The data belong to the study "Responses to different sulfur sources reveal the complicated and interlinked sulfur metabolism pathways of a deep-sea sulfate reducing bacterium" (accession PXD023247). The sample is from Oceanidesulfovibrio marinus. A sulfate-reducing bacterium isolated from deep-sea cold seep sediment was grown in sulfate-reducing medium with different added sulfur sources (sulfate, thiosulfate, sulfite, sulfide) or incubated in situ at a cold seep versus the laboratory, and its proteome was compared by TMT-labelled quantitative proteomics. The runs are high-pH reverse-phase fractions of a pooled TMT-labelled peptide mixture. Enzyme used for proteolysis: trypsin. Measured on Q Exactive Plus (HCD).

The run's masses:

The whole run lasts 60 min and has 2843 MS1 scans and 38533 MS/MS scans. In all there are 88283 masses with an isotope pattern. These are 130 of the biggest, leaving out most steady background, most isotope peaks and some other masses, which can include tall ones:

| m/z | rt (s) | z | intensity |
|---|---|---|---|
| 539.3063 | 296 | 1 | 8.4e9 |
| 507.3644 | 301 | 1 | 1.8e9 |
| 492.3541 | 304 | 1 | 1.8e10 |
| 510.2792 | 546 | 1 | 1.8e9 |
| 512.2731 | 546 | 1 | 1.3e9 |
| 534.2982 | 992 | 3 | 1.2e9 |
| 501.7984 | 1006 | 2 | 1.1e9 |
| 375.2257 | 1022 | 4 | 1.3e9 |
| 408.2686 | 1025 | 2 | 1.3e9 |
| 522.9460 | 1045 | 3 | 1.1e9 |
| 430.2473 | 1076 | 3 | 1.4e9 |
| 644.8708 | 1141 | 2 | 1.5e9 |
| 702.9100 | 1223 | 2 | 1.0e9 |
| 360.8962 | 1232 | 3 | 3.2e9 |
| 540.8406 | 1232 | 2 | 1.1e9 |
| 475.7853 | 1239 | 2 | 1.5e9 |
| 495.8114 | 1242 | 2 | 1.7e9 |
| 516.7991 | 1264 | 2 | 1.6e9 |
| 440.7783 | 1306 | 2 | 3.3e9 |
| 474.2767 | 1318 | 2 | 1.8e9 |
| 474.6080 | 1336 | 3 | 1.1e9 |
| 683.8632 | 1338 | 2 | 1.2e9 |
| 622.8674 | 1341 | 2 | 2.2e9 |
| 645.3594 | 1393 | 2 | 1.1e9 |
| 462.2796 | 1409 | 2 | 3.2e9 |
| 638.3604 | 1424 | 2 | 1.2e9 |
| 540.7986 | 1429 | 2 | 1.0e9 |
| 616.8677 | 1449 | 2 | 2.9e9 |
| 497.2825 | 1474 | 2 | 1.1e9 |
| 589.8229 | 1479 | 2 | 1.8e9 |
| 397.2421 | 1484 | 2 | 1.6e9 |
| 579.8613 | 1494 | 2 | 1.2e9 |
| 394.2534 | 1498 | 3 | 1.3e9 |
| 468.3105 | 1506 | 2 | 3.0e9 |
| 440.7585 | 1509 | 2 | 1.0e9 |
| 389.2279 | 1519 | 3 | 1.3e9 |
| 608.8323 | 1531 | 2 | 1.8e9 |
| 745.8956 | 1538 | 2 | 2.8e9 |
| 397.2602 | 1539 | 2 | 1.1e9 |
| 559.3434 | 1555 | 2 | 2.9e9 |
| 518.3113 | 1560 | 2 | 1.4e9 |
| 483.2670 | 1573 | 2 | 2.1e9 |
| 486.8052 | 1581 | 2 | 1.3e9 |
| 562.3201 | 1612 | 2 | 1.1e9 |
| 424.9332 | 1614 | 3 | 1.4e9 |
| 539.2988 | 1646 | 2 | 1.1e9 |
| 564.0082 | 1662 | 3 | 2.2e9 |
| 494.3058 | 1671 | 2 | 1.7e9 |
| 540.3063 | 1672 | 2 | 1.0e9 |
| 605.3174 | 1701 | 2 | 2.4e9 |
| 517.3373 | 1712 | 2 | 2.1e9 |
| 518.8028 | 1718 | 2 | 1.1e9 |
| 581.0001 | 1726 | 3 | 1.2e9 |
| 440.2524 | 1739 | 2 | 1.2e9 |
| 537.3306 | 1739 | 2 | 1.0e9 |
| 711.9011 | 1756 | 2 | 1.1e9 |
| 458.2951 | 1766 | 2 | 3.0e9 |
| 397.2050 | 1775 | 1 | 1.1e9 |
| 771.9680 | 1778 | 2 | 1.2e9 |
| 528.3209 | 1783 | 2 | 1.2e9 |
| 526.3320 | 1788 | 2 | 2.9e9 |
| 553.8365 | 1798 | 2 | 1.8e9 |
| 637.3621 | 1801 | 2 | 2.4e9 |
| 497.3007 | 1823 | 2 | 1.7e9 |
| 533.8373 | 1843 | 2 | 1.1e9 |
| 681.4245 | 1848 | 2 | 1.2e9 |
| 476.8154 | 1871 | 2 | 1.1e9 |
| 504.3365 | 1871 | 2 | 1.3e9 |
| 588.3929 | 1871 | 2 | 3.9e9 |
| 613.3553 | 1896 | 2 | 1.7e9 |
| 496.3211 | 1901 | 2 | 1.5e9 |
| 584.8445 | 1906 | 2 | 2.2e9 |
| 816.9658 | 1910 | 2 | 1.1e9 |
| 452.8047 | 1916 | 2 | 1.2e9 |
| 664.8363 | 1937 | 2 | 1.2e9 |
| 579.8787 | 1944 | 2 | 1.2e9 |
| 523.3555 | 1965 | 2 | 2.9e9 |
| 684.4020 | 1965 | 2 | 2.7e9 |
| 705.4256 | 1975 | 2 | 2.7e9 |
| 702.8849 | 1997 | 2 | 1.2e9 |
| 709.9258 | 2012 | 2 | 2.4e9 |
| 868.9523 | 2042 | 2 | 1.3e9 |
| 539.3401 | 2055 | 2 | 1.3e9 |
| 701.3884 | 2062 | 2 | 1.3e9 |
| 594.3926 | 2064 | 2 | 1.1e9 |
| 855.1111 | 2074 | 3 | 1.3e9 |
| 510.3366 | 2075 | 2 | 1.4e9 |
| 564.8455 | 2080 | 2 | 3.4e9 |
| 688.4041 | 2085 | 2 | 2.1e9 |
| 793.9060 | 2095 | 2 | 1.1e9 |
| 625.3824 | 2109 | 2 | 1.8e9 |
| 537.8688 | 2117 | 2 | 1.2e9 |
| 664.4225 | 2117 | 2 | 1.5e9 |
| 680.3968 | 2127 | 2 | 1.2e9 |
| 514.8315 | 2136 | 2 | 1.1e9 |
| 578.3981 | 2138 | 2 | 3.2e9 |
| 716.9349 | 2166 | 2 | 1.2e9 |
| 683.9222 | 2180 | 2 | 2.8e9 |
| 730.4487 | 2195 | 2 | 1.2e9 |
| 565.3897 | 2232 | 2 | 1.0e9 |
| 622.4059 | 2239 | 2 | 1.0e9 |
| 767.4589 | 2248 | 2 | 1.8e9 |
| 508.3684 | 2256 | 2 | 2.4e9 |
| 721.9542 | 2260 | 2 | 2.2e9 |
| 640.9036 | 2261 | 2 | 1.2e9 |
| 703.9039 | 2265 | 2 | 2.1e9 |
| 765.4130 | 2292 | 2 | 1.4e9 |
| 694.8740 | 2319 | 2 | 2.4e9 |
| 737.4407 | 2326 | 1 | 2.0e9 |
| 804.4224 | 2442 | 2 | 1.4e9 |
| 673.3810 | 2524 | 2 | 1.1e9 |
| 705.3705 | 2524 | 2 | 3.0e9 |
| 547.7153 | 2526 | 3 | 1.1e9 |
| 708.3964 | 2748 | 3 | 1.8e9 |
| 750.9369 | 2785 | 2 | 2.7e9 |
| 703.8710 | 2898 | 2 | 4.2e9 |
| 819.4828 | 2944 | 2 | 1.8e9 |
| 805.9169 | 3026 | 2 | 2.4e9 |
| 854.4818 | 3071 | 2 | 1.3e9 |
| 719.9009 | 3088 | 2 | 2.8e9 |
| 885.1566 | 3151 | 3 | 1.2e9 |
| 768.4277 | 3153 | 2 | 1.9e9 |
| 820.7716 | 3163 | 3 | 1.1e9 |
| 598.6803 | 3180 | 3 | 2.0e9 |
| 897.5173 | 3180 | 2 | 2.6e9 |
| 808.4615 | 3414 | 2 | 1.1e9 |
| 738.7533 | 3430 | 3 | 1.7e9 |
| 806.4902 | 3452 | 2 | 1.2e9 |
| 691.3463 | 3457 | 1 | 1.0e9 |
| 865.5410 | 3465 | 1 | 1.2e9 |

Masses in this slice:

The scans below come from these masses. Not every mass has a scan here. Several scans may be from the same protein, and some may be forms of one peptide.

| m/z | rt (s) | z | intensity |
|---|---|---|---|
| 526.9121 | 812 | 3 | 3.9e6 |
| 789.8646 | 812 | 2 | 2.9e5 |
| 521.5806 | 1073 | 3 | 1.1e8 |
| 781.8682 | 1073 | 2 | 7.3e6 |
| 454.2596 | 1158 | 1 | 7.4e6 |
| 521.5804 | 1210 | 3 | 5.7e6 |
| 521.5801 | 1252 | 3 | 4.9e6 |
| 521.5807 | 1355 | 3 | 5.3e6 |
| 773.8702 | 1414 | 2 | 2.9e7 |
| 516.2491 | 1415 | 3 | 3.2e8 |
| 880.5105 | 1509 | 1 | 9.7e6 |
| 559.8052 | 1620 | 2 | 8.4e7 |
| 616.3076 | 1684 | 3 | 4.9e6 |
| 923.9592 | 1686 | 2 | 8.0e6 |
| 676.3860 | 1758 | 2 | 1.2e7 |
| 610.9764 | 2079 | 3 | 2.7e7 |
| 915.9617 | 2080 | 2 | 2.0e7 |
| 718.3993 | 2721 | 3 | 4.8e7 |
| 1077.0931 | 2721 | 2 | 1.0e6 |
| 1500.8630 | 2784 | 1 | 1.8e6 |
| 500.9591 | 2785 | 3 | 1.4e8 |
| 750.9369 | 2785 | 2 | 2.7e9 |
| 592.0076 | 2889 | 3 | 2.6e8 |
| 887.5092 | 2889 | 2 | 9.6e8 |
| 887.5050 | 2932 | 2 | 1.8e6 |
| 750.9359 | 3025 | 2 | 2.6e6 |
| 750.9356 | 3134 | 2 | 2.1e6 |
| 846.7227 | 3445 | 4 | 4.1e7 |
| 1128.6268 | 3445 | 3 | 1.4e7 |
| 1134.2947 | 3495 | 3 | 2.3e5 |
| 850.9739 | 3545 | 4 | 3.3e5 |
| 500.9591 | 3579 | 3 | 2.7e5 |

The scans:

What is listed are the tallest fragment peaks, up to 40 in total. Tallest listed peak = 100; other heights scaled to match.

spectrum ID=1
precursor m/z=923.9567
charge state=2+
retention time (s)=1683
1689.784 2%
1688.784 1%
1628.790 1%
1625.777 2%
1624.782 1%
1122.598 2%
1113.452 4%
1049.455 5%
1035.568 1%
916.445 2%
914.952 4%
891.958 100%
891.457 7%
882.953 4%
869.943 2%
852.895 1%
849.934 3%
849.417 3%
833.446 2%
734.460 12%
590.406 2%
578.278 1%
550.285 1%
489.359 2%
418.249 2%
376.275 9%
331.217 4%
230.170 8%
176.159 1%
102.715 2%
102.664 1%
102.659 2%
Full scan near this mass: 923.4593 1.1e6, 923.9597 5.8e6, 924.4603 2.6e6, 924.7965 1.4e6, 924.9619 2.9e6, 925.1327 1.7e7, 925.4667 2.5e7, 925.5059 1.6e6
Explained peaks:
mz,ion
230.17,intact tag
331.22,b1+
376.28,y1+
418.25,b2+
489.36,y2+
550.29,a3+
578.28,b3+
590.41,y3+
734.46,y5+
891.96,precursor-CH4SO++
914.95,precursor-H2O++
1035.57,y7+
1049.46,b7-CH4SO+
1113.45,b7+
1122.60,y8+
ID: [TMT6plex]-TSC[Carbamidomethyl]M[Oxidation]SWDGSTLK[TMT6plex] 99%
Source protein: Dissimilatory-type sulfite reductase subunit alpha (dsrA, A0A6P1ZMT0)

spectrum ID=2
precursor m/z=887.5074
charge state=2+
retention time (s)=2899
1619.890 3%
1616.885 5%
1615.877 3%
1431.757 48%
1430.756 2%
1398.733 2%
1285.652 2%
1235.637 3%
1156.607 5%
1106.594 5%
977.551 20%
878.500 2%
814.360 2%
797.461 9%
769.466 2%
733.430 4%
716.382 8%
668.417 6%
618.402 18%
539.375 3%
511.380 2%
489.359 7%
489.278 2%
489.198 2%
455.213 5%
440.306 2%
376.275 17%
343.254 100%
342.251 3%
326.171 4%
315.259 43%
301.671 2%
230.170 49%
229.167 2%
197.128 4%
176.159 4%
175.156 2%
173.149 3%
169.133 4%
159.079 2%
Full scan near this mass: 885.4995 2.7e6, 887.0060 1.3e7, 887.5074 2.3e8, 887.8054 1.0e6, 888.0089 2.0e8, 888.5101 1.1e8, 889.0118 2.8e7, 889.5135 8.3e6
Explained peaks:
mz,ion
169.13,internal PV-CO
197.13,internal PV
230.17,intact tag
315.26,a1+
326.17,internal PVE
343.25,b1+
376.28,y1+
440.31,b2+
455.21,internal PVEE
489.20,internal EPFD
489.28,y6++
489.36,y2+
511.38,a3+
539.38,b3+
618.40,y3+
668.42,b4+
716.38,y10++
733.43,y4+
769.47,a5+
797.46,b5+
878.50,precursor-H2O++
977.55,y6+
1106.59,y7+
1156.61,b8+
1235.64,y8+
1285.65,b9+
1398.73,b10+
1431.76,y10+
ID: [TMT6plex]-IPVEEPFDEIK[TMT6plex] 99%
Source protein: Dissimilatory-type sulfite reductase subunit alpha (dsrA, A0A6P1ZMT0)

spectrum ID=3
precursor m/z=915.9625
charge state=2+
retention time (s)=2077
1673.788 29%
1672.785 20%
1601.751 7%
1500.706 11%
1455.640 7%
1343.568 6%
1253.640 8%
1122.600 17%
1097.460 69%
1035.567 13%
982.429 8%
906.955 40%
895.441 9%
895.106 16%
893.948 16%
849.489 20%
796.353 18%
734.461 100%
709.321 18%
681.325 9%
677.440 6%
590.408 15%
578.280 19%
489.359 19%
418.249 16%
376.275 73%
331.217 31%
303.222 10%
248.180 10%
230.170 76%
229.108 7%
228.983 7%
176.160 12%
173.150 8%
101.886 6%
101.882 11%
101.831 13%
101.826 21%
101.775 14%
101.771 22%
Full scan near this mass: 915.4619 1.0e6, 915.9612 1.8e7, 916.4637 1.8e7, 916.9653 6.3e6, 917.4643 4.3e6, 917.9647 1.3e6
Against scan 1, this peptide measures about 15.99 Da lighter. Recurring here: scan 1's b2+, b3+, y1+, y2+, y3+, y5+, y7+ and y8+. Moved by the same mass: that scan's b7+ to 1097.46.
Explained peaks:
mz,ion
230.17,intact tag
303.22,a1+
331.22,b1+
376.28,y1+
418.25,b2+
489.36,y2+
578.28,b3+
590.41,y3+
677.44,y4+
681.33,a4+
709.32,b4+
734.46,y5+
796.35,b5+
849.49,y6+
906.96,precursor-H2O++
982.43,b6+
1035.57,y7+
1097.46,b7+
1122.60,y8+
1253.64,y9+
1455.64,b11+
1500.71,y11+
ID: [TMT6plex]-TSC[Carbamidomethyl]MSWDGSTLK[TMT6plex] 99%
Source protein: Dissimilatory-type sulfite reductase subunit alpha (dsrA, A0A6P1ZMT0)

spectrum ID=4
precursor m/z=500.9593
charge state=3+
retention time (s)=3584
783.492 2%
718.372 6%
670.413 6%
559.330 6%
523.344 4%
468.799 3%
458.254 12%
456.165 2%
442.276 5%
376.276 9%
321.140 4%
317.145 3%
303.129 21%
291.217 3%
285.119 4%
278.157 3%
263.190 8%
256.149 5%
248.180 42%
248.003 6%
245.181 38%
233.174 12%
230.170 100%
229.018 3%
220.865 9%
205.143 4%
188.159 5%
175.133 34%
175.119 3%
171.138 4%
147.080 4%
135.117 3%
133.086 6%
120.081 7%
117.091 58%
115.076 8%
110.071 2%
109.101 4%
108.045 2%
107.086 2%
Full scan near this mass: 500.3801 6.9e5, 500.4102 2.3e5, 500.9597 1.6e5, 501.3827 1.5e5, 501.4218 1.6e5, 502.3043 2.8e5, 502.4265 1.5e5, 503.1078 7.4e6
Explained peaks:
mz,ion
120.08,imm. F
230.17,intact tag
376.28,y1+
458.25,b2+
523.34,y2+
670.41,y3+
718.37,b4+
783.49,y4+
ID: [TMT6plex]-NNPYIFFK[TMT6plex] 90%
Source protein: Dissimilatory-type sulfite reductase subunit alpha (dsrA, A0A6P1ZMT0)

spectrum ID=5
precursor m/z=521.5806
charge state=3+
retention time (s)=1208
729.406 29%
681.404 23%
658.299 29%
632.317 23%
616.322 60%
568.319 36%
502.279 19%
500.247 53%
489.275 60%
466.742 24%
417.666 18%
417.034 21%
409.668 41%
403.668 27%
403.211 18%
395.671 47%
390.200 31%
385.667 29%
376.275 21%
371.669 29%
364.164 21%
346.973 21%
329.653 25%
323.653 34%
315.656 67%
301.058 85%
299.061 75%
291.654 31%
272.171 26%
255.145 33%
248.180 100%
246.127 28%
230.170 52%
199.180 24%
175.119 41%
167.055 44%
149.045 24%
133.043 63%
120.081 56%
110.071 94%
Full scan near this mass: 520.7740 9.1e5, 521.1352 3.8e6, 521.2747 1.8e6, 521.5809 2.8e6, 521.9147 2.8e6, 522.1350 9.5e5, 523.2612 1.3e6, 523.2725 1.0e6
Explained peaks:
mz,ion
110.07,imm. H
133.04,imm. C(cam)
175.12,y1+
230.17,intact tag
255.15,y2-NH3+
272.17,y2+
390.20,b1+
403.21,y3+
417.67,b4++
500.25,precursor-CH4SO+++
502.28,y4+
616.32,y5+
729.41,y6+
ID: [TMT6plex]-C[Carbamidomethyl]M[Oxidation]HC[Carbamidomethyl]INVMPR 98%
Source protein: Dissimilatory-type sulfite reductase subunit alpha (dsrA, A0A6P1ZMT0)

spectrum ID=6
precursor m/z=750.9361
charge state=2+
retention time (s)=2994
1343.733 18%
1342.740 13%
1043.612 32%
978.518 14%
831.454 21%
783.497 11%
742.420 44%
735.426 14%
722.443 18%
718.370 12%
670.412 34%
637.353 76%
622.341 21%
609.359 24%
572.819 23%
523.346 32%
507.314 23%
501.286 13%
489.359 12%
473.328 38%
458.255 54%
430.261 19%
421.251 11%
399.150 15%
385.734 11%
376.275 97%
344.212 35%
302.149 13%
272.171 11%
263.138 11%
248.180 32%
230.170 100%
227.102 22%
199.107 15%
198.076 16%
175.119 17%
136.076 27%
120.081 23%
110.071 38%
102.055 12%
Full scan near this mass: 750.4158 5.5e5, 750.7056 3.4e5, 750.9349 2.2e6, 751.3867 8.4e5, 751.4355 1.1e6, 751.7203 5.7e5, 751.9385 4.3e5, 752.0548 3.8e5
Same neutral mass as scan 4, at another charge, but 10 min earlier. Recurring here: that scan's b2+, b4+, y1+, y2+, y3+ and y4+.
Explained peaks:
mz,ion
120.08,imm. F
136.08,imm. Y
230.17,intact tag
344.21,b1+
376.28,y1+
430.26,a2+
458.26,b2+
523.35,y2+
670.41,y3+
718.37,b4+
742.42,precursor-NH3++
783.50,y4+
831.45,b5+
978.52,b6+
1043.61,y6+
ID: [TMT6plex]-NNPYIFFK[TMT6plex] 99%
Source protein: Dissimilatory-type sulfite reductase subunit alpha (dsrA, A0A6P1ZMT0)

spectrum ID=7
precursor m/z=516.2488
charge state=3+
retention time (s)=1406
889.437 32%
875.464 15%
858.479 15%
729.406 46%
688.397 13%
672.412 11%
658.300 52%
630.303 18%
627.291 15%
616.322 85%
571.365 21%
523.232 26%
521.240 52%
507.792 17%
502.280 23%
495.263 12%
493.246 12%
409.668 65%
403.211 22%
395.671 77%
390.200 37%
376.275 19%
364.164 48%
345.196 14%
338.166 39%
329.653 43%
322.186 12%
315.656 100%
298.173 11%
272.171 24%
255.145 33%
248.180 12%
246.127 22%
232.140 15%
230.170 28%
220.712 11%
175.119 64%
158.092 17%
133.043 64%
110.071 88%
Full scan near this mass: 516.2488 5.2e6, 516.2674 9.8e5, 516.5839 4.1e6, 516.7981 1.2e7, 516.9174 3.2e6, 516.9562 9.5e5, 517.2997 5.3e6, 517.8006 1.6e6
Against scan 5, the neutral mass is about 16.00 Da lighter. Shared peaks include scan 5's b1+, y1+, y2+, y3+, y4+, y5+ and y6+. Moved by the same mass, divided by the ion's charge: that scan's b4++ to 409.67.
Explained peaks:
mz,ion
110.07,imm. H
133.04,imm. C(cam)
158.09,y1-NH3+
175.12,y1+
230.17,intact tag
255.15,y2-NH3+
272.17,y2+
329.65,b3++
390.20,b1+
403.21,y3+
409.67,b4++
493.25,a2+
502.28,y4+
521.24,b2+
523.23,b6++
616.32,y5+
630.30,a3+
658.30,b3+
729.41,y6+
889.44,y7+
ID: [TMT6plex]-C[Carbamidomethyl]MHC[Carbamidomethyl]INVMPR 99%
Source protein: Dissimilatory-type sulfite reductase subunit alpha (dsrA, A0A6P1ZMT0)

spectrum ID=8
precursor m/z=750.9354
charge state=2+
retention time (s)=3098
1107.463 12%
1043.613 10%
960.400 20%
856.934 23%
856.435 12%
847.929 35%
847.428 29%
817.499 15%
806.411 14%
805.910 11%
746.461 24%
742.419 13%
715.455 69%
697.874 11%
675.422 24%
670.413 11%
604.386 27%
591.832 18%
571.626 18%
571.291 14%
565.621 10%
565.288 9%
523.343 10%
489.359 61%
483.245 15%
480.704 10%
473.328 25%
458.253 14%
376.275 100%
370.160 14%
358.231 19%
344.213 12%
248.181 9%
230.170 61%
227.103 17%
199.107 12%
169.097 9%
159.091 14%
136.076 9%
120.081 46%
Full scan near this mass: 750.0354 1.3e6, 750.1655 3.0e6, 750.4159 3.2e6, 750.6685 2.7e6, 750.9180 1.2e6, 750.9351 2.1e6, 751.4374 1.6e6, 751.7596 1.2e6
Same neutral mass as scan 4, at another charge, but 8 min earlier. The peaks in common include that scan's b2+, y1+, y2+ and y3+.
Explained peaks:
mz,ion
120.08,imm. F
136.08,imm. Y
230.17,intact tag
344.21,b1+
376.28,y1+
458.25,b2+
523.34,y2+
571.29,internal YIFF
670.41,y3+
742.42,precursor-NH3++
1043.61,y6+
ID: [TMT6plex]-NNPYIFFK[TMT6plex] 98%
Source protein: Dissimilatory-type sulfite reductase subunit alpha (dsrA, A0A6P1ZMT0)

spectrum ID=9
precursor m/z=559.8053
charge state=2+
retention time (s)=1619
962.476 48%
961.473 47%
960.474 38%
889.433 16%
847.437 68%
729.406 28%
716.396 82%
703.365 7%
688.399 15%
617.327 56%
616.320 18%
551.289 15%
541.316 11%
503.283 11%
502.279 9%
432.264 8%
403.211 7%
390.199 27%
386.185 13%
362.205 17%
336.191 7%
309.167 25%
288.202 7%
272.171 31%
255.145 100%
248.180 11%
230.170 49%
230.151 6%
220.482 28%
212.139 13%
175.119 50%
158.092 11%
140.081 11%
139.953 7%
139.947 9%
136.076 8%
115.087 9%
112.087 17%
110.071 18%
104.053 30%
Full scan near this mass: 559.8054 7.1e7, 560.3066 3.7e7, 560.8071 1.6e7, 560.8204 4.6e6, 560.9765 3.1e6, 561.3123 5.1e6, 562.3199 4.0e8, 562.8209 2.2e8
Compared with scan 7, this peptide measures about 428.13 Da lighter. Shared peaks include that scan's b1+, y1+, y2+, y3+, y4+, y5+ and y6+.
Explained peaks:
mz,ion
104.05,imm. M
112.09,imm. R-NH3
158.09,y1-NH3+
175.12,y1+
230.17,intact tag
255.15,y2-NH3+
272.17,y2+
362.21,a1+
386.19,y3-NH3+
390.20,b1+
403.21,y3+
502.28,y4+
503.28,b2+
551.29,precursor-NH3++
616.32,y5+
617.33,b3+
688.40,a4+
716.40,b4+
729.41,y6+
847.44,b5+
ID: [TMT6plex]-C[Carbamidomethyl]INVMPR 99%
Source protein: Dissimilatory-type sulfite reductase subunit alpha (dsrA, A0A6P1ZMT0)

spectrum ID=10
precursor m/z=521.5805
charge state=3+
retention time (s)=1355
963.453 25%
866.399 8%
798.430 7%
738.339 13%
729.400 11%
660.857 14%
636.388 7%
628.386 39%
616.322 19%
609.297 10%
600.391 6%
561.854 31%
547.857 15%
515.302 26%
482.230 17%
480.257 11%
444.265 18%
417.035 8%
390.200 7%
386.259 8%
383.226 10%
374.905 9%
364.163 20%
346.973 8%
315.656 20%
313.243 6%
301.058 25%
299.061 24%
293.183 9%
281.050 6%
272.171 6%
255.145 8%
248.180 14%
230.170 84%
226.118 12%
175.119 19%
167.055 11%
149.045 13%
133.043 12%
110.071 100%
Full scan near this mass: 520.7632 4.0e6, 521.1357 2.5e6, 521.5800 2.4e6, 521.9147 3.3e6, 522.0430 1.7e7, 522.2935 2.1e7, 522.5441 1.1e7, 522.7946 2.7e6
Same precursor as scan 5, but 2 min later. Recurring here: scan 5's b1+, y1+, y2+, y5+ and y6+.
Explained peaks:
mz,ion
110.07,imm. H
133.04,imm. C(cam)
175.12,y1+
230.17,intact tag
255.15,y2-NH3+
272.17,y2+
390.20,b1+
616.32,y5+
729.40,y6+
ID: [TMT6plex]-C[Carbamidomethyl]M[Oxidation]HC[Carbamidomethyl]INVMPR 99%
Source protein: Dissimilatory-type sulfite reductase subunit alpha (dsrA, A0A6P1ZMT0)
Probably co-isolated: [TMT6plex]-VDALHK[TMT6plex]PQEEYAAR, charge 4, m/z 522.04; its peaks: b2+ 444.27, y4+ 480.26, b3+ 515.30, y5+ 609.30, b4+ 628.39, y6+ 738.34, y7+ 866.40, y8+ 963.45

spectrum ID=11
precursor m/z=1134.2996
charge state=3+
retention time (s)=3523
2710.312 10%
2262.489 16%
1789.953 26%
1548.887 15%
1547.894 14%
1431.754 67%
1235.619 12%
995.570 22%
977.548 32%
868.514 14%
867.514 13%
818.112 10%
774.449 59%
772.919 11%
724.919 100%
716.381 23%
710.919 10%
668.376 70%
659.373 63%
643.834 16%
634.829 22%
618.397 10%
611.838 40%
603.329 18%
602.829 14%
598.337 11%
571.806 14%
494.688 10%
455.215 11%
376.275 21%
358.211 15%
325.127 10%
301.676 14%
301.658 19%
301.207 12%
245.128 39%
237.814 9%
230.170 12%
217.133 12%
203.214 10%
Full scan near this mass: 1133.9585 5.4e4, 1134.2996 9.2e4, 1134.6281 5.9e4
Explained peaks:
mz,ion
230.17,intact tag
301.21,b1+
358.21,y4-H2O++
376.28,y1+
455.22,internal PVEE
618.40,y3+
716.38,y10++
772.92,y11++
867.51,b7+
868.51,b7+ 13C
977.55,y6+
995.57,b8+
1431.75,y10+
1547.89,b14-CH4SO+
1548.89,b14-CH4SO+ 13C
ID: [TMT6plex]-APILDGAQM[Oxidation]GSLLVPFIPVEEPFDEIK[TMT6plex] at M+1 90%
Source protein: Dissimilatory-type sulfite reductase subunit alpha (dsrA, A0A6P1ZMT0)

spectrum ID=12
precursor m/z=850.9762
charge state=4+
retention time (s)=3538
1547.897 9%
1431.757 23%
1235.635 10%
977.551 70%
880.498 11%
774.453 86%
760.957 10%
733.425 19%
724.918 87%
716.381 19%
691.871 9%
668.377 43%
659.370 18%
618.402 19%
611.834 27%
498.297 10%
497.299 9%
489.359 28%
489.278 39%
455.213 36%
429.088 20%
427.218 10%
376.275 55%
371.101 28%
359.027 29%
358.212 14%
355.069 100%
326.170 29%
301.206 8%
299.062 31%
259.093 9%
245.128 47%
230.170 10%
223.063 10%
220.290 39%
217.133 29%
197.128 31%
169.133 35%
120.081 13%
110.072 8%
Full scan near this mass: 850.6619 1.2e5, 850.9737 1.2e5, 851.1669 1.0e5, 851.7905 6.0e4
Explained peaks:
mz,ion
120.08,imm. F
230.17,intact tag
301.21,b1+
326.17,internal PVE
358.21,y4-H2O++
376.28,y1+
455.21,internal PVEE
489.28,y6++
489.36,y2+
618.40,y3+
716.38,y10++
733.43,y4+
880.50,y5+
977.55,y6+
1235.64,y8+
1431.76,y10+
1547.90,b14-CH4SO+
ID: [TMT6plex]-APILDGAQM[Oxidation]GSLLVPFIPVEEPFDEIK[TMT6plex] at M+1 90%
Source protein: Dissimilatory-type sulfite reductase subunit alpha (dsrA, A0A6P1ZMT0)

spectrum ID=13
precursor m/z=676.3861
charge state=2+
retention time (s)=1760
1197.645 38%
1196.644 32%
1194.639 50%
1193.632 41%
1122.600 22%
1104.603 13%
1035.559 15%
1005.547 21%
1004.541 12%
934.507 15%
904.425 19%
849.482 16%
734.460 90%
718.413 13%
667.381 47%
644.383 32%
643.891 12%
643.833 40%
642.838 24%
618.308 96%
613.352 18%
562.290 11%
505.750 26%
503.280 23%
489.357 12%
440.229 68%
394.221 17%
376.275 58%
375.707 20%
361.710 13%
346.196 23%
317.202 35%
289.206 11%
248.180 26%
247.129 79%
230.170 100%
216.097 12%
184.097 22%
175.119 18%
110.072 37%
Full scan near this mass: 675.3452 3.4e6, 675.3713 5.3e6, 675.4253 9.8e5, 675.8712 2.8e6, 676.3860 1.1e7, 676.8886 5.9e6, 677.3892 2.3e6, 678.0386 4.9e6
Compared with scan 3, this peptide measures about 479.15 Da lighter. Shared peaks include scan 3's y1+, y2+, y5+, y6+ and y7+. Shifted by that mass: that scan's b5+ to 317.20 (b1+ here), b6+ to 503.28 (b2+ here), b7+ to 618.31 (b3+ here).
Explained peaks:
mz,ion
230.17,intact tag
289.21,a1+
317.20,b1+
376.28,y1+
489.36,y2+
503.28,b2+
618.31,b3+
667.38,precursor-H2O++
734.46,y5+
849.48,y6+
1035.56,y7+
ID: [TMT6plex]-SWDGSTLK[TMT6plex] 98%
Source protein: Dissimilatory-type sulfite reductase subunit alpha (dsrA, A0A6P1ZMT0)

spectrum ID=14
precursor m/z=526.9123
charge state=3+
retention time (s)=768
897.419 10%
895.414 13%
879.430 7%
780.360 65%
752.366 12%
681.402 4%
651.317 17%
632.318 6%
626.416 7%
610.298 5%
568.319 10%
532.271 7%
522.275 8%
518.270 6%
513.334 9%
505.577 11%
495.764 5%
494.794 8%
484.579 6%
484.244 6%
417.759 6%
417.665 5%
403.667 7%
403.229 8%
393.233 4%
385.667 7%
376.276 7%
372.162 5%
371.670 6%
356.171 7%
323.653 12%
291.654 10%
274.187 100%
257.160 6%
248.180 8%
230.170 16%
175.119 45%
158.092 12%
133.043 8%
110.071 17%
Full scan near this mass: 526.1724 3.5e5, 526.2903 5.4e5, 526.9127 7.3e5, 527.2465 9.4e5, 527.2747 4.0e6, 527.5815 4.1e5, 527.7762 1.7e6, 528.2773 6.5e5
Against scan 5, this peptide measures about 16.00 Da heavier. Recurring here: scan 5's b4++ and y1+. Moved by the same mass: scan 5's y4+ to 518.27, y5+ to 632.32.
Explained peaks:
mz,ion
110.07,imm. H
133.04,imm. C(cam)
158.09,y1-NH3+
175.12,y1+
230.17,intact tag
417.67,b4++
505.58,precursor-CH4SO+++
518.27,y4+
568.32,y5-CH4SO+
610.30,b3-CH4SO+
632.32,y5+
681.40,y6-CH4SO+
ID: [TMT6plex]-C[Carbamidomethyl]M[Oxidation]HC[Carbamidomethyl]INVM[Oxidation]PR 90%
Source protein: Dissimilatory-type sulfite reductase subunit alpha (dsrA, A0A6P1ZMT0)

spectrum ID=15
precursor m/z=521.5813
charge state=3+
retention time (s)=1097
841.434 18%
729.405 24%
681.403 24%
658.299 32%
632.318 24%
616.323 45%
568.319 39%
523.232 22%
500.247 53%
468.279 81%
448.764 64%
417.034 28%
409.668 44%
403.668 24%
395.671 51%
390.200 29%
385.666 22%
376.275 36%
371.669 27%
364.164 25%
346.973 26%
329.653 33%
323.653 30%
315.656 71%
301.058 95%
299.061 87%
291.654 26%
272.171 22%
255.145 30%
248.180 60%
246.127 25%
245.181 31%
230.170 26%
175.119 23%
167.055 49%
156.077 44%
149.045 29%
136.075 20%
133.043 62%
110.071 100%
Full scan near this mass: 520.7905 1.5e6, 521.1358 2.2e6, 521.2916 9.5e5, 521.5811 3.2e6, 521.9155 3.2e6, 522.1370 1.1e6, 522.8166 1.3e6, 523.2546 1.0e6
The same precursor as scan 5, but 2 min earlier. A modification may sit on another residue here, which would move the fragments between the two sites. Recurring here: that scan's b1+, y1+ and y2+.
Explained peaks:
mz,ion
110.07,imm. H
133.04,imm. C(cam)
175.12,y1+
230.17,intact tag
255.15,y2-NH3+
272.17,y2+
329.65,b3++
390.20,b1+
409.67,b4++
500.25,precursor-CH4SO+++
523.23,b6++
568.32,y5-CH4SO+
632.32,y5+
658.30,b3+
681.40,y6-CH4SO+
841.43,y7-CH4SO+
ID: [TMT6plex]-C[Carbamidomethyl]MHC[Carbamidomethyl]INVM[Oxidation]PR 99%
Source protein: Dissimilatory-type sulfite reductase subunit alpha (dsrA, A0A6P1ZMT0)

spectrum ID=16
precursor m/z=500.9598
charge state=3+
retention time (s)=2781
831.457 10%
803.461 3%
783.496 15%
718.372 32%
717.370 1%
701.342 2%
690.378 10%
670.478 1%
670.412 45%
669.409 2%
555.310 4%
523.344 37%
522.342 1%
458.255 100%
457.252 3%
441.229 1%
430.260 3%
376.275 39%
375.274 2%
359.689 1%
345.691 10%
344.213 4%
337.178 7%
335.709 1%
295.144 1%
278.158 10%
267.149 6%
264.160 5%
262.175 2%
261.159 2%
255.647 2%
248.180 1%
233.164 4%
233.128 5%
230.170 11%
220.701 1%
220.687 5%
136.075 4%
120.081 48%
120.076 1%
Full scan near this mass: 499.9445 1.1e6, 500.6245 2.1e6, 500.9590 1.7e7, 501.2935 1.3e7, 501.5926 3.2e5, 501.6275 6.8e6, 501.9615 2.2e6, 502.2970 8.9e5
The same neutral mass as scan 6, in a different charge state, but 4 min earlier. Recurring here: that scan's b1+, b2+, b4+, b5+, y1+, y2+, y3+ and y4+.
Explained peaks:
mz,ion
120.08,imm. F
136.08,imm. Y
230.17,intact tag
233.16,internal IF-CO
261.16,internal IF
262.18,y2++
267.15,internal FF-CO
295.14,internal FF
335.71,y3++
344.21,b1+
376.28,y1+
430.26,a2+
441.23,b2-NH3+
458.26,b2+
523.34,y2+
555.31,b3+
670.41,y3+
690.38,a4+
701.34,b4-NH3+
718.37,b4+
783.50,y4+
803.46,a5+
831.46,b5+
ID: [TMT6plex]-NNPYIFFK[TMT6plex] 99%
Source protein: Dissimilatory-type sulfite reductase subunit alpha (dsrA, A0A6P1ZMT0)

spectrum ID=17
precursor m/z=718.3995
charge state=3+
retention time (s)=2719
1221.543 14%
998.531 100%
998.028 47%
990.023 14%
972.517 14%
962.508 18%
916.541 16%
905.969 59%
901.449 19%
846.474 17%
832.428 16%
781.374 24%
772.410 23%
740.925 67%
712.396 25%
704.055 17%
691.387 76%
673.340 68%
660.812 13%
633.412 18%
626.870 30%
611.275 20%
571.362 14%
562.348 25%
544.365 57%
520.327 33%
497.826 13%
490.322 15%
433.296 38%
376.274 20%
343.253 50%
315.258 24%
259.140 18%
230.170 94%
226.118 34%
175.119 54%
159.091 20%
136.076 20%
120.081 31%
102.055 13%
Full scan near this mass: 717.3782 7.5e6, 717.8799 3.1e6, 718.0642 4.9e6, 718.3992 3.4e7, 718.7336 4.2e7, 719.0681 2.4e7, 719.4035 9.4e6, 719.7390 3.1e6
Explained peaks:
mz,ion
102.06,imm. E
120.08,imm. F
159.09,imm. W
175.12,y1+
230.17,intact tag
259.14,y2-NH3+
315.26,a1+
343.25,b1+
490.32,b2+
497.83,b4++
562.35,b5++
626.87,b6++
673.34,y6+
691.39,b7++
712.40,precursor-H2O+++
740.93,b8++
772.41,y7+
832.43,y12++
846.47,b11++
901.45,y8+
905.97,y13++
ID: [TMT6plex]-IFFK[TMT6plex]EEEVPGGWTR 99%
Source protein: Dissimilatory-type sulfite reductase subunit alpha (dsrA, A0A6P1ZMT0)

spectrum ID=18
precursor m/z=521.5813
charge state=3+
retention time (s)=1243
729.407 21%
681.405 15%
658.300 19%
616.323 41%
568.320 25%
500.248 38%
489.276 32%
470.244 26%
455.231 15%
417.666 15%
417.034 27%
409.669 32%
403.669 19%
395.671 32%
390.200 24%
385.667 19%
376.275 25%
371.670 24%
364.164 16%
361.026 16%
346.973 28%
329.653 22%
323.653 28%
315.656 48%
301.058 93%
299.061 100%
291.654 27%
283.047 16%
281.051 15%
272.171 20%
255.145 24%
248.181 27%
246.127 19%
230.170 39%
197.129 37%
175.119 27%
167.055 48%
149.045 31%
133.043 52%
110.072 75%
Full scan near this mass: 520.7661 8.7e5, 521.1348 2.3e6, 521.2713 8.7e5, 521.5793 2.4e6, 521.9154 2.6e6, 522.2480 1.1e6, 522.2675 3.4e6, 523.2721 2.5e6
The same precursor as scan 15, but 2 min later. A modification may sit on another residue here, which would move the fragments between the two sites. Shared peaks include scan 15's b1+, y1+ and y2+.
Explained peaks:
mz,ion
110.07,imm. H
133.04,imm. C(cam)
175.12,y1+
230.17,intact tag
255.15,y2-NH3+
272.17,y2+
390.20,b1+
417.67,b4++
500.25,precursor-CH4SO+++
616.32,y5+
729.41,y6+
ID: [TMT6plex]-C[Carbamidomethyl]M[Oxidation]HC[Carbamidomethyl]INVMPR 95%
Source protein: Dissimilatory-type sulfite reductase subunit alpha (dsrA, A0A6P1ZMT0)

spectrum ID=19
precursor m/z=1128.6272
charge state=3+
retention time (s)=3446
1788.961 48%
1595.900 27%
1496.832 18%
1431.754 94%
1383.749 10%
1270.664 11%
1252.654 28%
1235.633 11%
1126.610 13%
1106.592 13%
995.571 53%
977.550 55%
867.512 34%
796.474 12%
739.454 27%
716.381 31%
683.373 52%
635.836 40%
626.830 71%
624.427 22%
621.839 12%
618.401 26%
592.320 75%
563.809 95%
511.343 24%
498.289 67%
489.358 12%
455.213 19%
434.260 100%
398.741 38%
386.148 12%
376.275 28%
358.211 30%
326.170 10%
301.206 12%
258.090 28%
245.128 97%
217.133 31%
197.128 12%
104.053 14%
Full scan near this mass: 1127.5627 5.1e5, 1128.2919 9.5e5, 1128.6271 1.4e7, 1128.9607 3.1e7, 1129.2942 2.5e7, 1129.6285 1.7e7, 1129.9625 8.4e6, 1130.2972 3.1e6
Compared with scan 2, this peptide measures about 1609.86 Da heavier. The peaks in common include that scan's y1+, y2+, y3+, y6+, y7+, y8+, y10+ and y10++.
Explained peaks:
mz,ion
104.05,imm. M
197.13,internal VP
217.13,internal PF-CO
245.13,internal PF
301.21,b1+
326.17,internal PVE
358.21,y4-H2O++
376.28,y1+
455.21,internal PVEE
489.36,y2+
511.34,b3+
618.40,y3+
624.43,b4+
683.37,internal PFIPVE
716.38,y10++
739.45,b5+
796.47,b6+
867.51,b7+
977.55,y6+
995.57,b8+
1106.59,y7+
1126.61,b9+
1235.63,y8+
1252.65,b11-H2O+
1270.66,b11+
1383.75,b12+
1431.75,y10+
1496.83,b13+
1595.90,b14+
1788.96,y13+
ID: [TMT6plex]-APILDGAQMGSLLVPFIPVEEPFDEIK[TMT6plex] 99%
Source protein: Dissimilatory-type sulfite reductase subunit alpha (dsrA, A0A6P1ZMT0)

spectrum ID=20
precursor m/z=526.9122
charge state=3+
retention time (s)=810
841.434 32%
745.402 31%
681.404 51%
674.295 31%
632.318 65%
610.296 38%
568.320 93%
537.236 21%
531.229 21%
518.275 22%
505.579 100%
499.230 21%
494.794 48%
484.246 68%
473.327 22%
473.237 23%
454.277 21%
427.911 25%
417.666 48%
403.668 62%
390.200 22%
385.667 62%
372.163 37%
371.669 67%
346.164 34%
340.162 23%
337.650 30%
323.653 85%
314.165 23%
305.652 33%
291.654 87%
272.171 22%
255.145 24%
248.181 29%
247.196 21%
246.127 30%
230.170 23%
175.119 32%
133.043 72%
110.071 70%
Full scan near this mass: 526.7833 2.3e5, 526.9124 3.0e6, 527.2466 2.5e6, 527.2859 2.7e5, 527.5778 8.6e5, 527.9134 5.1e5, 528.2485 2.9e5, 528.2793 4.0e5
Same precursor as scan 14. The peaks in common include that scan's b4++, y1+, y4+ and y5+.
Explained peaks:
mz,ion
110.07,imm. H
133.04,imm. C(cam)
175.12,y1+
230.17,intact tag
255.15,y2-NH3+
272.17,y2+
337.65,b3++
390.20,b1+
417.67,b4++
454.28,y4-CH4SO+
473.24,b2-CH4SO+
505.58,precursor-CH4SO+++
518.28,y4+
531.23,b6++
537.24,b2+
568.32,y5-CH4SO+
610.30,b3-CH4SO+
632.32,y5+
674.30,b3+
681.40,y6-CH4SO+
745.40,y6+
841.43,y7-CH4SO+
ID: [TMT6plex]-C[Carbamidomethyl]M[Oxidation]HC[Carbamidomethyl]INVM[Oxidation]PR 99%
Source protein: Dissimilatory-type sulfite reductase subunit alpha (dsrA, A0A6P1ZMT0)

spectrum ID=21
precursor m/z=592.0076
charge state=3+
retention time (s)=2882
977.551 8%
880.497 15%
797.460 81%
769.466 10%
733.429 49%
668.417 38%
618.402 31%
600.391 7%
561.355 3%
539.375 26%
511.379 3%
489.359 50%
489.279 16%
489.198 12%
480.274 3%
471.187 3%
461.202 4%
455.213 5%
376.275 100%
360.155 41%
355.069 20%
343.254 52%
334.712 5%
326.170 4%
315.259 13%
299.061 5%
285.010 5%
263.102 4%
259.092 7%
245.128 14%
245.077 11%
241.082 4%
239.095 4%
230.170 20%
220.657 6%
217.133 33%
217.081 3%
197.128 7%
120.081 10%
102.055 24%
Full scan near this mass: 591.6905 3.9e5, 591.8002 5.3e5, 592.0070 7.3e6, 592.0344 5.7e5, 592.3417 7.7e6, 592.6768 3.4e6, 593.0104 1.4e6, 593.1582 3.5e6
Same neutral mass as scan 2, at another charge and at about the same time. The peaks in common include scan 2's b4+, b5+, y1+, y2+, y3+, y4+, y6+ and y6++.
Explained peaks:
mz,ion
102.06,imm. E
120.08,imm. F
197.13,internal PV
217.08,internal DE-CO
217.13,internal PF-CO
230.17,intact tag
241.08,internal EE-H2O
245.08,internal DE
245.13,internal PF
259.09,internal EE
263.10,internal FD
315.26,a1+
326.17,internal PVE
343.25,b1+
360.16,internal PFD
376.28,y1+
455.21,internal PVEE
480.27,y6-H2O++
489.20,internal EPFD
489.28,y6++
489.36,y2+
511.38,a3+
539.38,b3+
600.39,y3-H2O+
618.40,y3+
668.42,b4+
733.43,y4+
769.47,a5+
797.46,b5+
880.50,y5+
977.55,y6+
ID: [TMT6plex]-IPVEEPFDEIK[TMT6plex] 99%
Source protein: Dissimilatory-type sulfite reductase subunit alpha (dsrA, A0A6P1ZMT0)

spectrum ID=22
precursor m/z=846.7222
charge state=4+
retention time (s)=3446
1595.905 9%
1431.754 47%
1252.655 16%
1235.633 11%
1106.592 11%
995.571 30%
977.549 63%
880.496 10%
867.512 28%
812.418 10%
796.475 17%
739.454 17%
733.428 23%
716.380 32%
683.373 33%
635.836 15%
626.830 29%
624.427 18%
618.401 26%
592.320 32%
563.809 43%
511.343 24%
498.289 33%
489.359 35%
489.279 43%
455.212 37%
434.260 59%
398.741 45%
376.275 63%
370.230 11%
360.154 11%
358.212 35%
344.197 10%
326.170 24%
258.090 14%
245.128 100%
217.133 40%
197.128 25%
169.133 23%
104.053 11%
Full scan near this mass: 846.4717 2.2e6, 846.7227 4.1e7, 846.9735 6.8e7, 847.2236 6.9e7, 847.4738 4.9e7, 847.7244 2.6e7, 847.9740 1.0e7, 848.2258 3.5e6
The same neutral mass as scan 19, at another charge and at about the same time. Recurring here: that scan's y1+, y2+, y3+, y6+, y7+, y8+, y10+ and y10++.
Explained peaks:
mz,ion
104.05,imm. M
169.13,internal VP-CO
197.13,internal VP
217.13,internal PF-CO
245.13,internal PF
326.17,internal PVE
344.20,internal VPF
358.21,y4-H2O++
360.15,internal PFD
376.28,y1+
455.21,internal PVEE
489.28,y6++
489.36,y2+
511.34,b3+
618.40,y3+
624.43,b4+
683.37,internal PFIPVE
716.38,y10++
733.43,y4+
739.45,b5+
796.48,b6+
867.51,b7+
880.50,y5+
977.55,y6+
995.57,b8+
1106.59,y7+
1235.63,y8+
1252.66,b11-H2O+
1431.75,y10+
1595.91,b14+
ID: [TMT6plex]-APILDGAQMGSLLVPFIPVEEPFDEIK[TMT6plex] 99%
Source protein: Dissimilatory-type sulfite reductase subunit alpha (dsrA, A0A6P1ZMT0)

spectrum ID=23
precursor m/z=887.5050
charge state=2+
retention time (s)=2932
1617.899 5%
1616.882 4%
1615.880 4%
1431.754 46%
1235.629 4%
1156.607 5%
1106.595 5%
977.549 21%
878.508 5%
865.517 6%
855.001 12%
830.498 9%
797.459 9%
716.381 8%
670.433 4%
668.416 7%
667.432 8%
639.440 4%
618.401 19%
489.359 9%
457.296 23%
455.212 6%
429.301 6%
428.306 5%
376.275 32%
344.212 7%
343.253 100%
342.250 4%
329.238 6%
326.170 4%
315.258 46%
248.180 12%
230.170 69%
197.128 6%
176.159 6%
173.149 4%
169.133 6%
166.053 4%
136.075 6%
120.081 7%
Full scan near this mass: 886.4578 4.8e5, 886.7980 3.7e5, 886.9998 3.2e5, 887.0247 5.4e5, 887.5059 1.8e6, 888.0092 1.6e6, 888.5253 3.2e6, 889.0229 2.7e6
Same precursor as scan 2. Shared peaks include scan 2's y1+, y2+, y3+, y6+, y7+, y8+, y10+ and y10++.
Explained peaks:
mz,ion
120.08,imm. F
169.13,internal PV-CO
197.13,internal PV
230.17,intact tag
315.26,a1+
326.17,internal PVE
343.25,b1+
376.28,y1+
455.21,internal PVEE
489.36,y2+
618.40,y3+
668.42,b4+
716.38,y10++
797.46,b5+
977.55,y6+
1106.60,y7+
1156.61,b8+
1235.63,y8+
1431.75,y10+
ID: [TMT6plex]-IPVEEPFDEIK[TMT6plex] 99%
Source protein: Dissimilatory-type sulfite reductase subunit alpha (dsrA, A0A6P1ZMT0)

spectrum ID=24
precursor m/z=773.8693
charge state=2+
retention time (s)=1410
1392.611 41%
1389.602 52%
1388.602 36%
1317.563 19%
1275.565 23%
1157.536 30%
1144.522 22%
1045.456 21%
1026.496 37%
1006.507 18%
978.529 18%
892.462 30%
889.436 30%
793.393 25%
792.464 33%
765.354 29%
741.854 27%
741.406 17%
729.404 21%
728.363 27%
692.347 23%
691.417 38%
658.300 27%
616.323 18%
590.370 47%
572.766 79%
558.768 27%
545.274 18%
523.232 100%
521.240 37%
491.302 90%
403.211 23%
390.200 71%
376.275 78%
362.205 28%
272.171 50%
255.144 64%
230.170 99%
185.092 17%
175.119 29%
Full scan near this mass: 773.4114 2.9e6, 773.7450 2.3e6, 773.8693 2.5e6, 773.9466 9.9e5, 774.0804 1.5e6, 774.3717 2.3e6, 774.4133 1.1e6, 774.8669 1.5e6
Same neutral mass as scan 7, in a different charge state and at about the same time. The peaks in common include scan 7's b3+, b6++, y1+, y2+, y3+, y5+, y6+ and y7+.
Explained peaks:
mz,ion
175.12,y1+
230.17,intact tag
255.14,y2-NH3+
272.17,y2+
362.21,a1+
390.20,b1+
403.21,y3+
521.24,b2+
523.23,b6++
572.77,b7++
616.32,y5+
658.30,b3+
729.40,y6+
765.35,precursor-NH3++
889.44,y7+
1026.50,y8+
1045.46,b6+
1144.52,b7+
1157.54,y9+
1275.57,b8+
ID: [TMT6plex]-C[Carbamidomethyl]MHC[Carbamidomethyl]INVMPR 99%
Source protein: Dissimilatory-type sulfite reductase subunit alpha (dsrA, A0A6P1ZMT0)

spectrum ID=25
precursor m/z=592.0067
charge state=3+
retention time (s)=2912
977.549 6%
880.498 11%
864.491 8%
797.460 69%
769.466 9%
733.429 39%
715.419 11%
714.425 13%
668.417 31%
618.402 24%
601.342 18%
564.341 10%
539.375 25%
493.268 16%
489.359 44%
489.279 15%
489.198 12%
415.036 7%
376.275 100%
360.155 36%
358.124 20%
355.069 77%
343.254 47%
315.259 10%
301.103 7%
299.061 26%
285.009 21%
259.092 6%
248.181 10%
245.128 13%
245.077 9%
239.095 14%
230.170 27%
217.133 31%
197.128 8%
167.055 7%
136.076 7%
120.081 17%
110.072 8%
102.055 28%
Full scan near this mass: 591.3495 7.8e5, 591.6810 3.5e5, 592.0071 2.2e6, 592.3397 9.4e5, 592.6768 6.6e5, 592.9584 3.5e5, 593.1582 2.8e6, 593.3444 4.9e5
The same neutral mass as scan 2, at another charge and at about the same time. The peaks in common include scan 2's b4+, b5+, y1+, y2+, y3+, y4+, y6+ and y6++.
Explained peaks:
mz,ion
102.06,imm. E
120.08,imm. F
197.13,internal PV
217.13,internal PF-CO
230.17,intact tag
245.08,internal DE
245.13,internal PF
259.09,internal EE
315.26,a1+
343.25,b1+
360.16,internal PFD
376.28,y1+
489.20,internal EPFD
489.28,y6++
489.36,y2+
539.38,b3+
618.40,y3+
668.42,b4+
715.42,y4-H2O+
733.43,y4+
769.47,a5+
797.46,b5+
880.50,y5+
977.55,y6+
ID: [TMT6plex]-IPVEEPFDEIK[TMT6plex] 99%
Source protein: Dissimilatory-type sulfite reductase subunit alpha (dsrA, A0A6P1ZMT0)

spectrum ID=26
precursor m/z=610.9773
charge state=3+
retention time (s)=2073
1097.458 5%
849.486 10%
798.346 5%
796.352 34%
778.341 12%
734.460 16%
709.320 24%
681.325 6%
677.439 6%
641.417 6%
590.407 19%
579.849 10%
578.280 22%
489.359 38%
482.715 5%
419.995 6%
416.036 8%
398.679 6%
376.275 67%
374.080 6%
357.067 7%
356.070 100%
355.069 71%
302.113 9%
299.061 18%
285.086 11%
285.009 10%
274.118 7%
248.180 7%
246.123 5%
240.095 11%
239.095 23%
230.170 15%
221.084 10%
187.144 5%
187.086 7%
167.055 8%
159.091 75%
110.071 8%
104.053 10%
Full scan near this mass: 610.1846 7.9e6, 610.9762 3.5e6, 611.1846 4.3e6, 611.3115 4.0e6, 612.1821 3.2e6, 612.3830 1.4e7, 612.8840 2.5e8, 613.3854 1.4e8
The same neutral mass as scan 3, in a different charge state and at about the same time. Shared peaks include that scan's b5+, b7+, y1+, y2+, y3+, y4+, y5+ and y6+.
Explained peaks:
mz,ion
104.05,imm. M
159.09,imm. W
230.17,intact tag
246.12,internal SW-CO
274.12,internal SW
302.11,internal WD
376.28,y1+
489.36,y2+
578.28,b3+
590.41,y3+
677.44,y4+
681.33,a4+
709.32,b4+
734.46,y5+
778.34,b5-H2O+
796.35,b5+
849.49,y6+
1097.46,b7+
ID: [TMT6plex]-TSC[Carbamidomethyl]MSWDGSTLK[TMT6plex] 99%
Source protein: Dissimilatory-type sulfite reductase subunit alpha (dsrA, A0A6P1ZMT0)

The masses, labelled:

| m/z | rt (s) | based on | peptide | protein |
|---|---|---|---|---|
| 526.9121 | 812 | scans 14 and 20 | [TMT6plex]-C[Carbamidomethyl]M[Oxidation]HC[Carbamidomethyl]INVM[Oxidation]PR | dsrA |
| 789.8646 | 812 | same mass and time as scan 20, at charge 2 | [TMT6plex]-C[Carbamidomethyl]M[Oxidation]HC[Carbamidomethyl]INVM[Oxidation]PR | dsrA |
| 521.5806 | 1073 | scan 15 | [TMT6plex]-C[Carbamidomethyl]MHC[Carbamidomethyl]INVM[Oxidation]PR | dsrA |
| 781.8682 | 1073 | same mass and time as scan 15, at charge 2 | [TMT6plex]-C[Carbamidomethyl]MHC[Carbamidomethyl]INVM[Oxidation]PR | dsrA |
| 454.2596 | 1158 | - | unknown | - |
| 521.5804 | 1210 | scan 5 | [TMT6plex]-C[Carbamidomethyl]M[Oxidation]HC[Carbamidomethyl]INVMPR | dsrA |
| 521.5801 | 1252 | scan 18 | [TMT6plex]-C[Carbamidomethyl]M[Oxidation]HC[Carbamidomethyl]INVMPR | dsrA |
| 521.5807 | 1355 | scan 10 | [TMT6plex]-C[Carbamidomethyl]M[Oxidation]HC[Carbamidomethyl]INVMPR | dsrA |
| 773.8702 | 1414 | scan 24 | [TMT6plex]-C[Carbamidomethyl]MHC[Carbamidomethyl]INVMPR | dsrA |
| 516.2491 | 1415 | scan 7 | [TMT6plex]-C[Carbamidomethyl]MHC[Carbamidomethyl]INVMPR | dsrA |
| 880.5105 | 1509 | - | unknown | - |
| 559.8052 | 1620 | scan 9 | [TMT6plex]-C[Carbamidomethyl]INVMPR | dsrA |
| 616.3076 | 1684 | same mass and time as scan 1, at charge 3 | [TMT6plex]-TSC[Carbamidomethyl]M[Oxidation]SWDGSTLK[TMT6plex] | dsrA |
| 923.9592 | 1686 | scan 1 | [TMT6plex]-TSC[Carbamidomethyl]M[Oxidation]SWDGSTLK[TMT6plex] | dsrA |
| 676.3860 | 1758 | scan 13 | [TMT6plex]-SWDGSTLK[TMT6plex] | dsrA |
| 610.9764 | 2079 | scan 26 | [TMT6plex]-TSC[Carbamidomethyl]MSWDGSTLK[TMT6plex] | dsrA |
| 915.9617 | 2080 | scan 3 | [TMT6plex]-TSC[Carbamidomethyl]MSWDGSTLK[TMT6plex] | dsrA |
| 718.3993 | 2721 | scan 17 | [TMT6plex]-IFFK[TMT6plex]EEEVPGGWTR | dsrA |
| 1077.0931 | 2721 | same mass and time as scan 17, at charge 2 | [TMT6plex]-IFFK[TMT6plex]EEEVPGGWTR | dsrA |
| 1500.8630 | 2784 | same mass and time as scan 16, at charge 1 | [TMT6plex]-NNPYIFFK[TMT6plex] | dsrA |
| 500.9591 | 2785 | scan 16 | [TMT6plex]-NNPYIFFK[TMT6plex] | dsrA |
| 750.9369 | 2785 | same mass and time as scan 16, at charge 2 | [TMT6plex]-NNPYIFFK[TMT6plex] | dsrA |
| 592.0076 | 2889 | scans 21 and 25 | [TMT6plex]-IPVEEPFDEIK[TMT6plex] | dsrA |
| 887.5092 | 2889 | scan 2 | [TMT6plex]-IPVEEPFDEIK[TMT6plex] | dsrA |
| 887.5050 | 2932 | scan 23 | [TMT6plex]-IPVEEPFDEIK[TMT6plex] | dsrA |
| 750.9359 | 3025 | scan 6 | [TMT6plex]-NNPYIFFK[TMT6plex] | dsrA |
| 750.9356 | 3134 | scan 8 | [TMT6plex]-NNPYIFFK[TMT6plex] | dsrA |
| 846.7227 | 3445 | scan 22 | [TMT6plex]-APILDGAQMGSLLVPFIPVEEPFDEIK[TMT6plex] | dsrA |
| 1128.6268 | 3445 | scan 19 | [TMT6plex]-APILDGAQMGSLLVPFIPVEEPFDEIK[TMT6plex] | dsrA |
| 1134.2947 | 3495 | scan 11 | [TMT6plex]-APILDGAQM[Oxidation]GSLLVPFIPVEEPFDEIK[TMT6plex] at M+1 | dsrA |
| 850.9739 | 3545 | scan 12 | [TMT6plex]-APILDGAQM[Oxidation]GSLLVPFIPVEEPFDEIK[TMT6plex] at M+1 | dsrA |
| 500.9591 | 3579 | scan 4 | [TMT6plex]-NNPYIFFK[TMT6plex] | dsrA |

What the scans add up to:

- Scans 1, 2, 3, 4, 5, 6, 7, 8, 9, 10, 11, 12, 13, 14, 15, 16, 17, 18, 19, 20, 21, 22, 23, 24, 25 and 26: 8 peptides of Dissimilatory-type sulfite reductase subunit alpha (dsrA, A0A6P1ZMT0). These scans cover residues 286-297, 306-315, 333-359 and 409-426 of its 437 residues.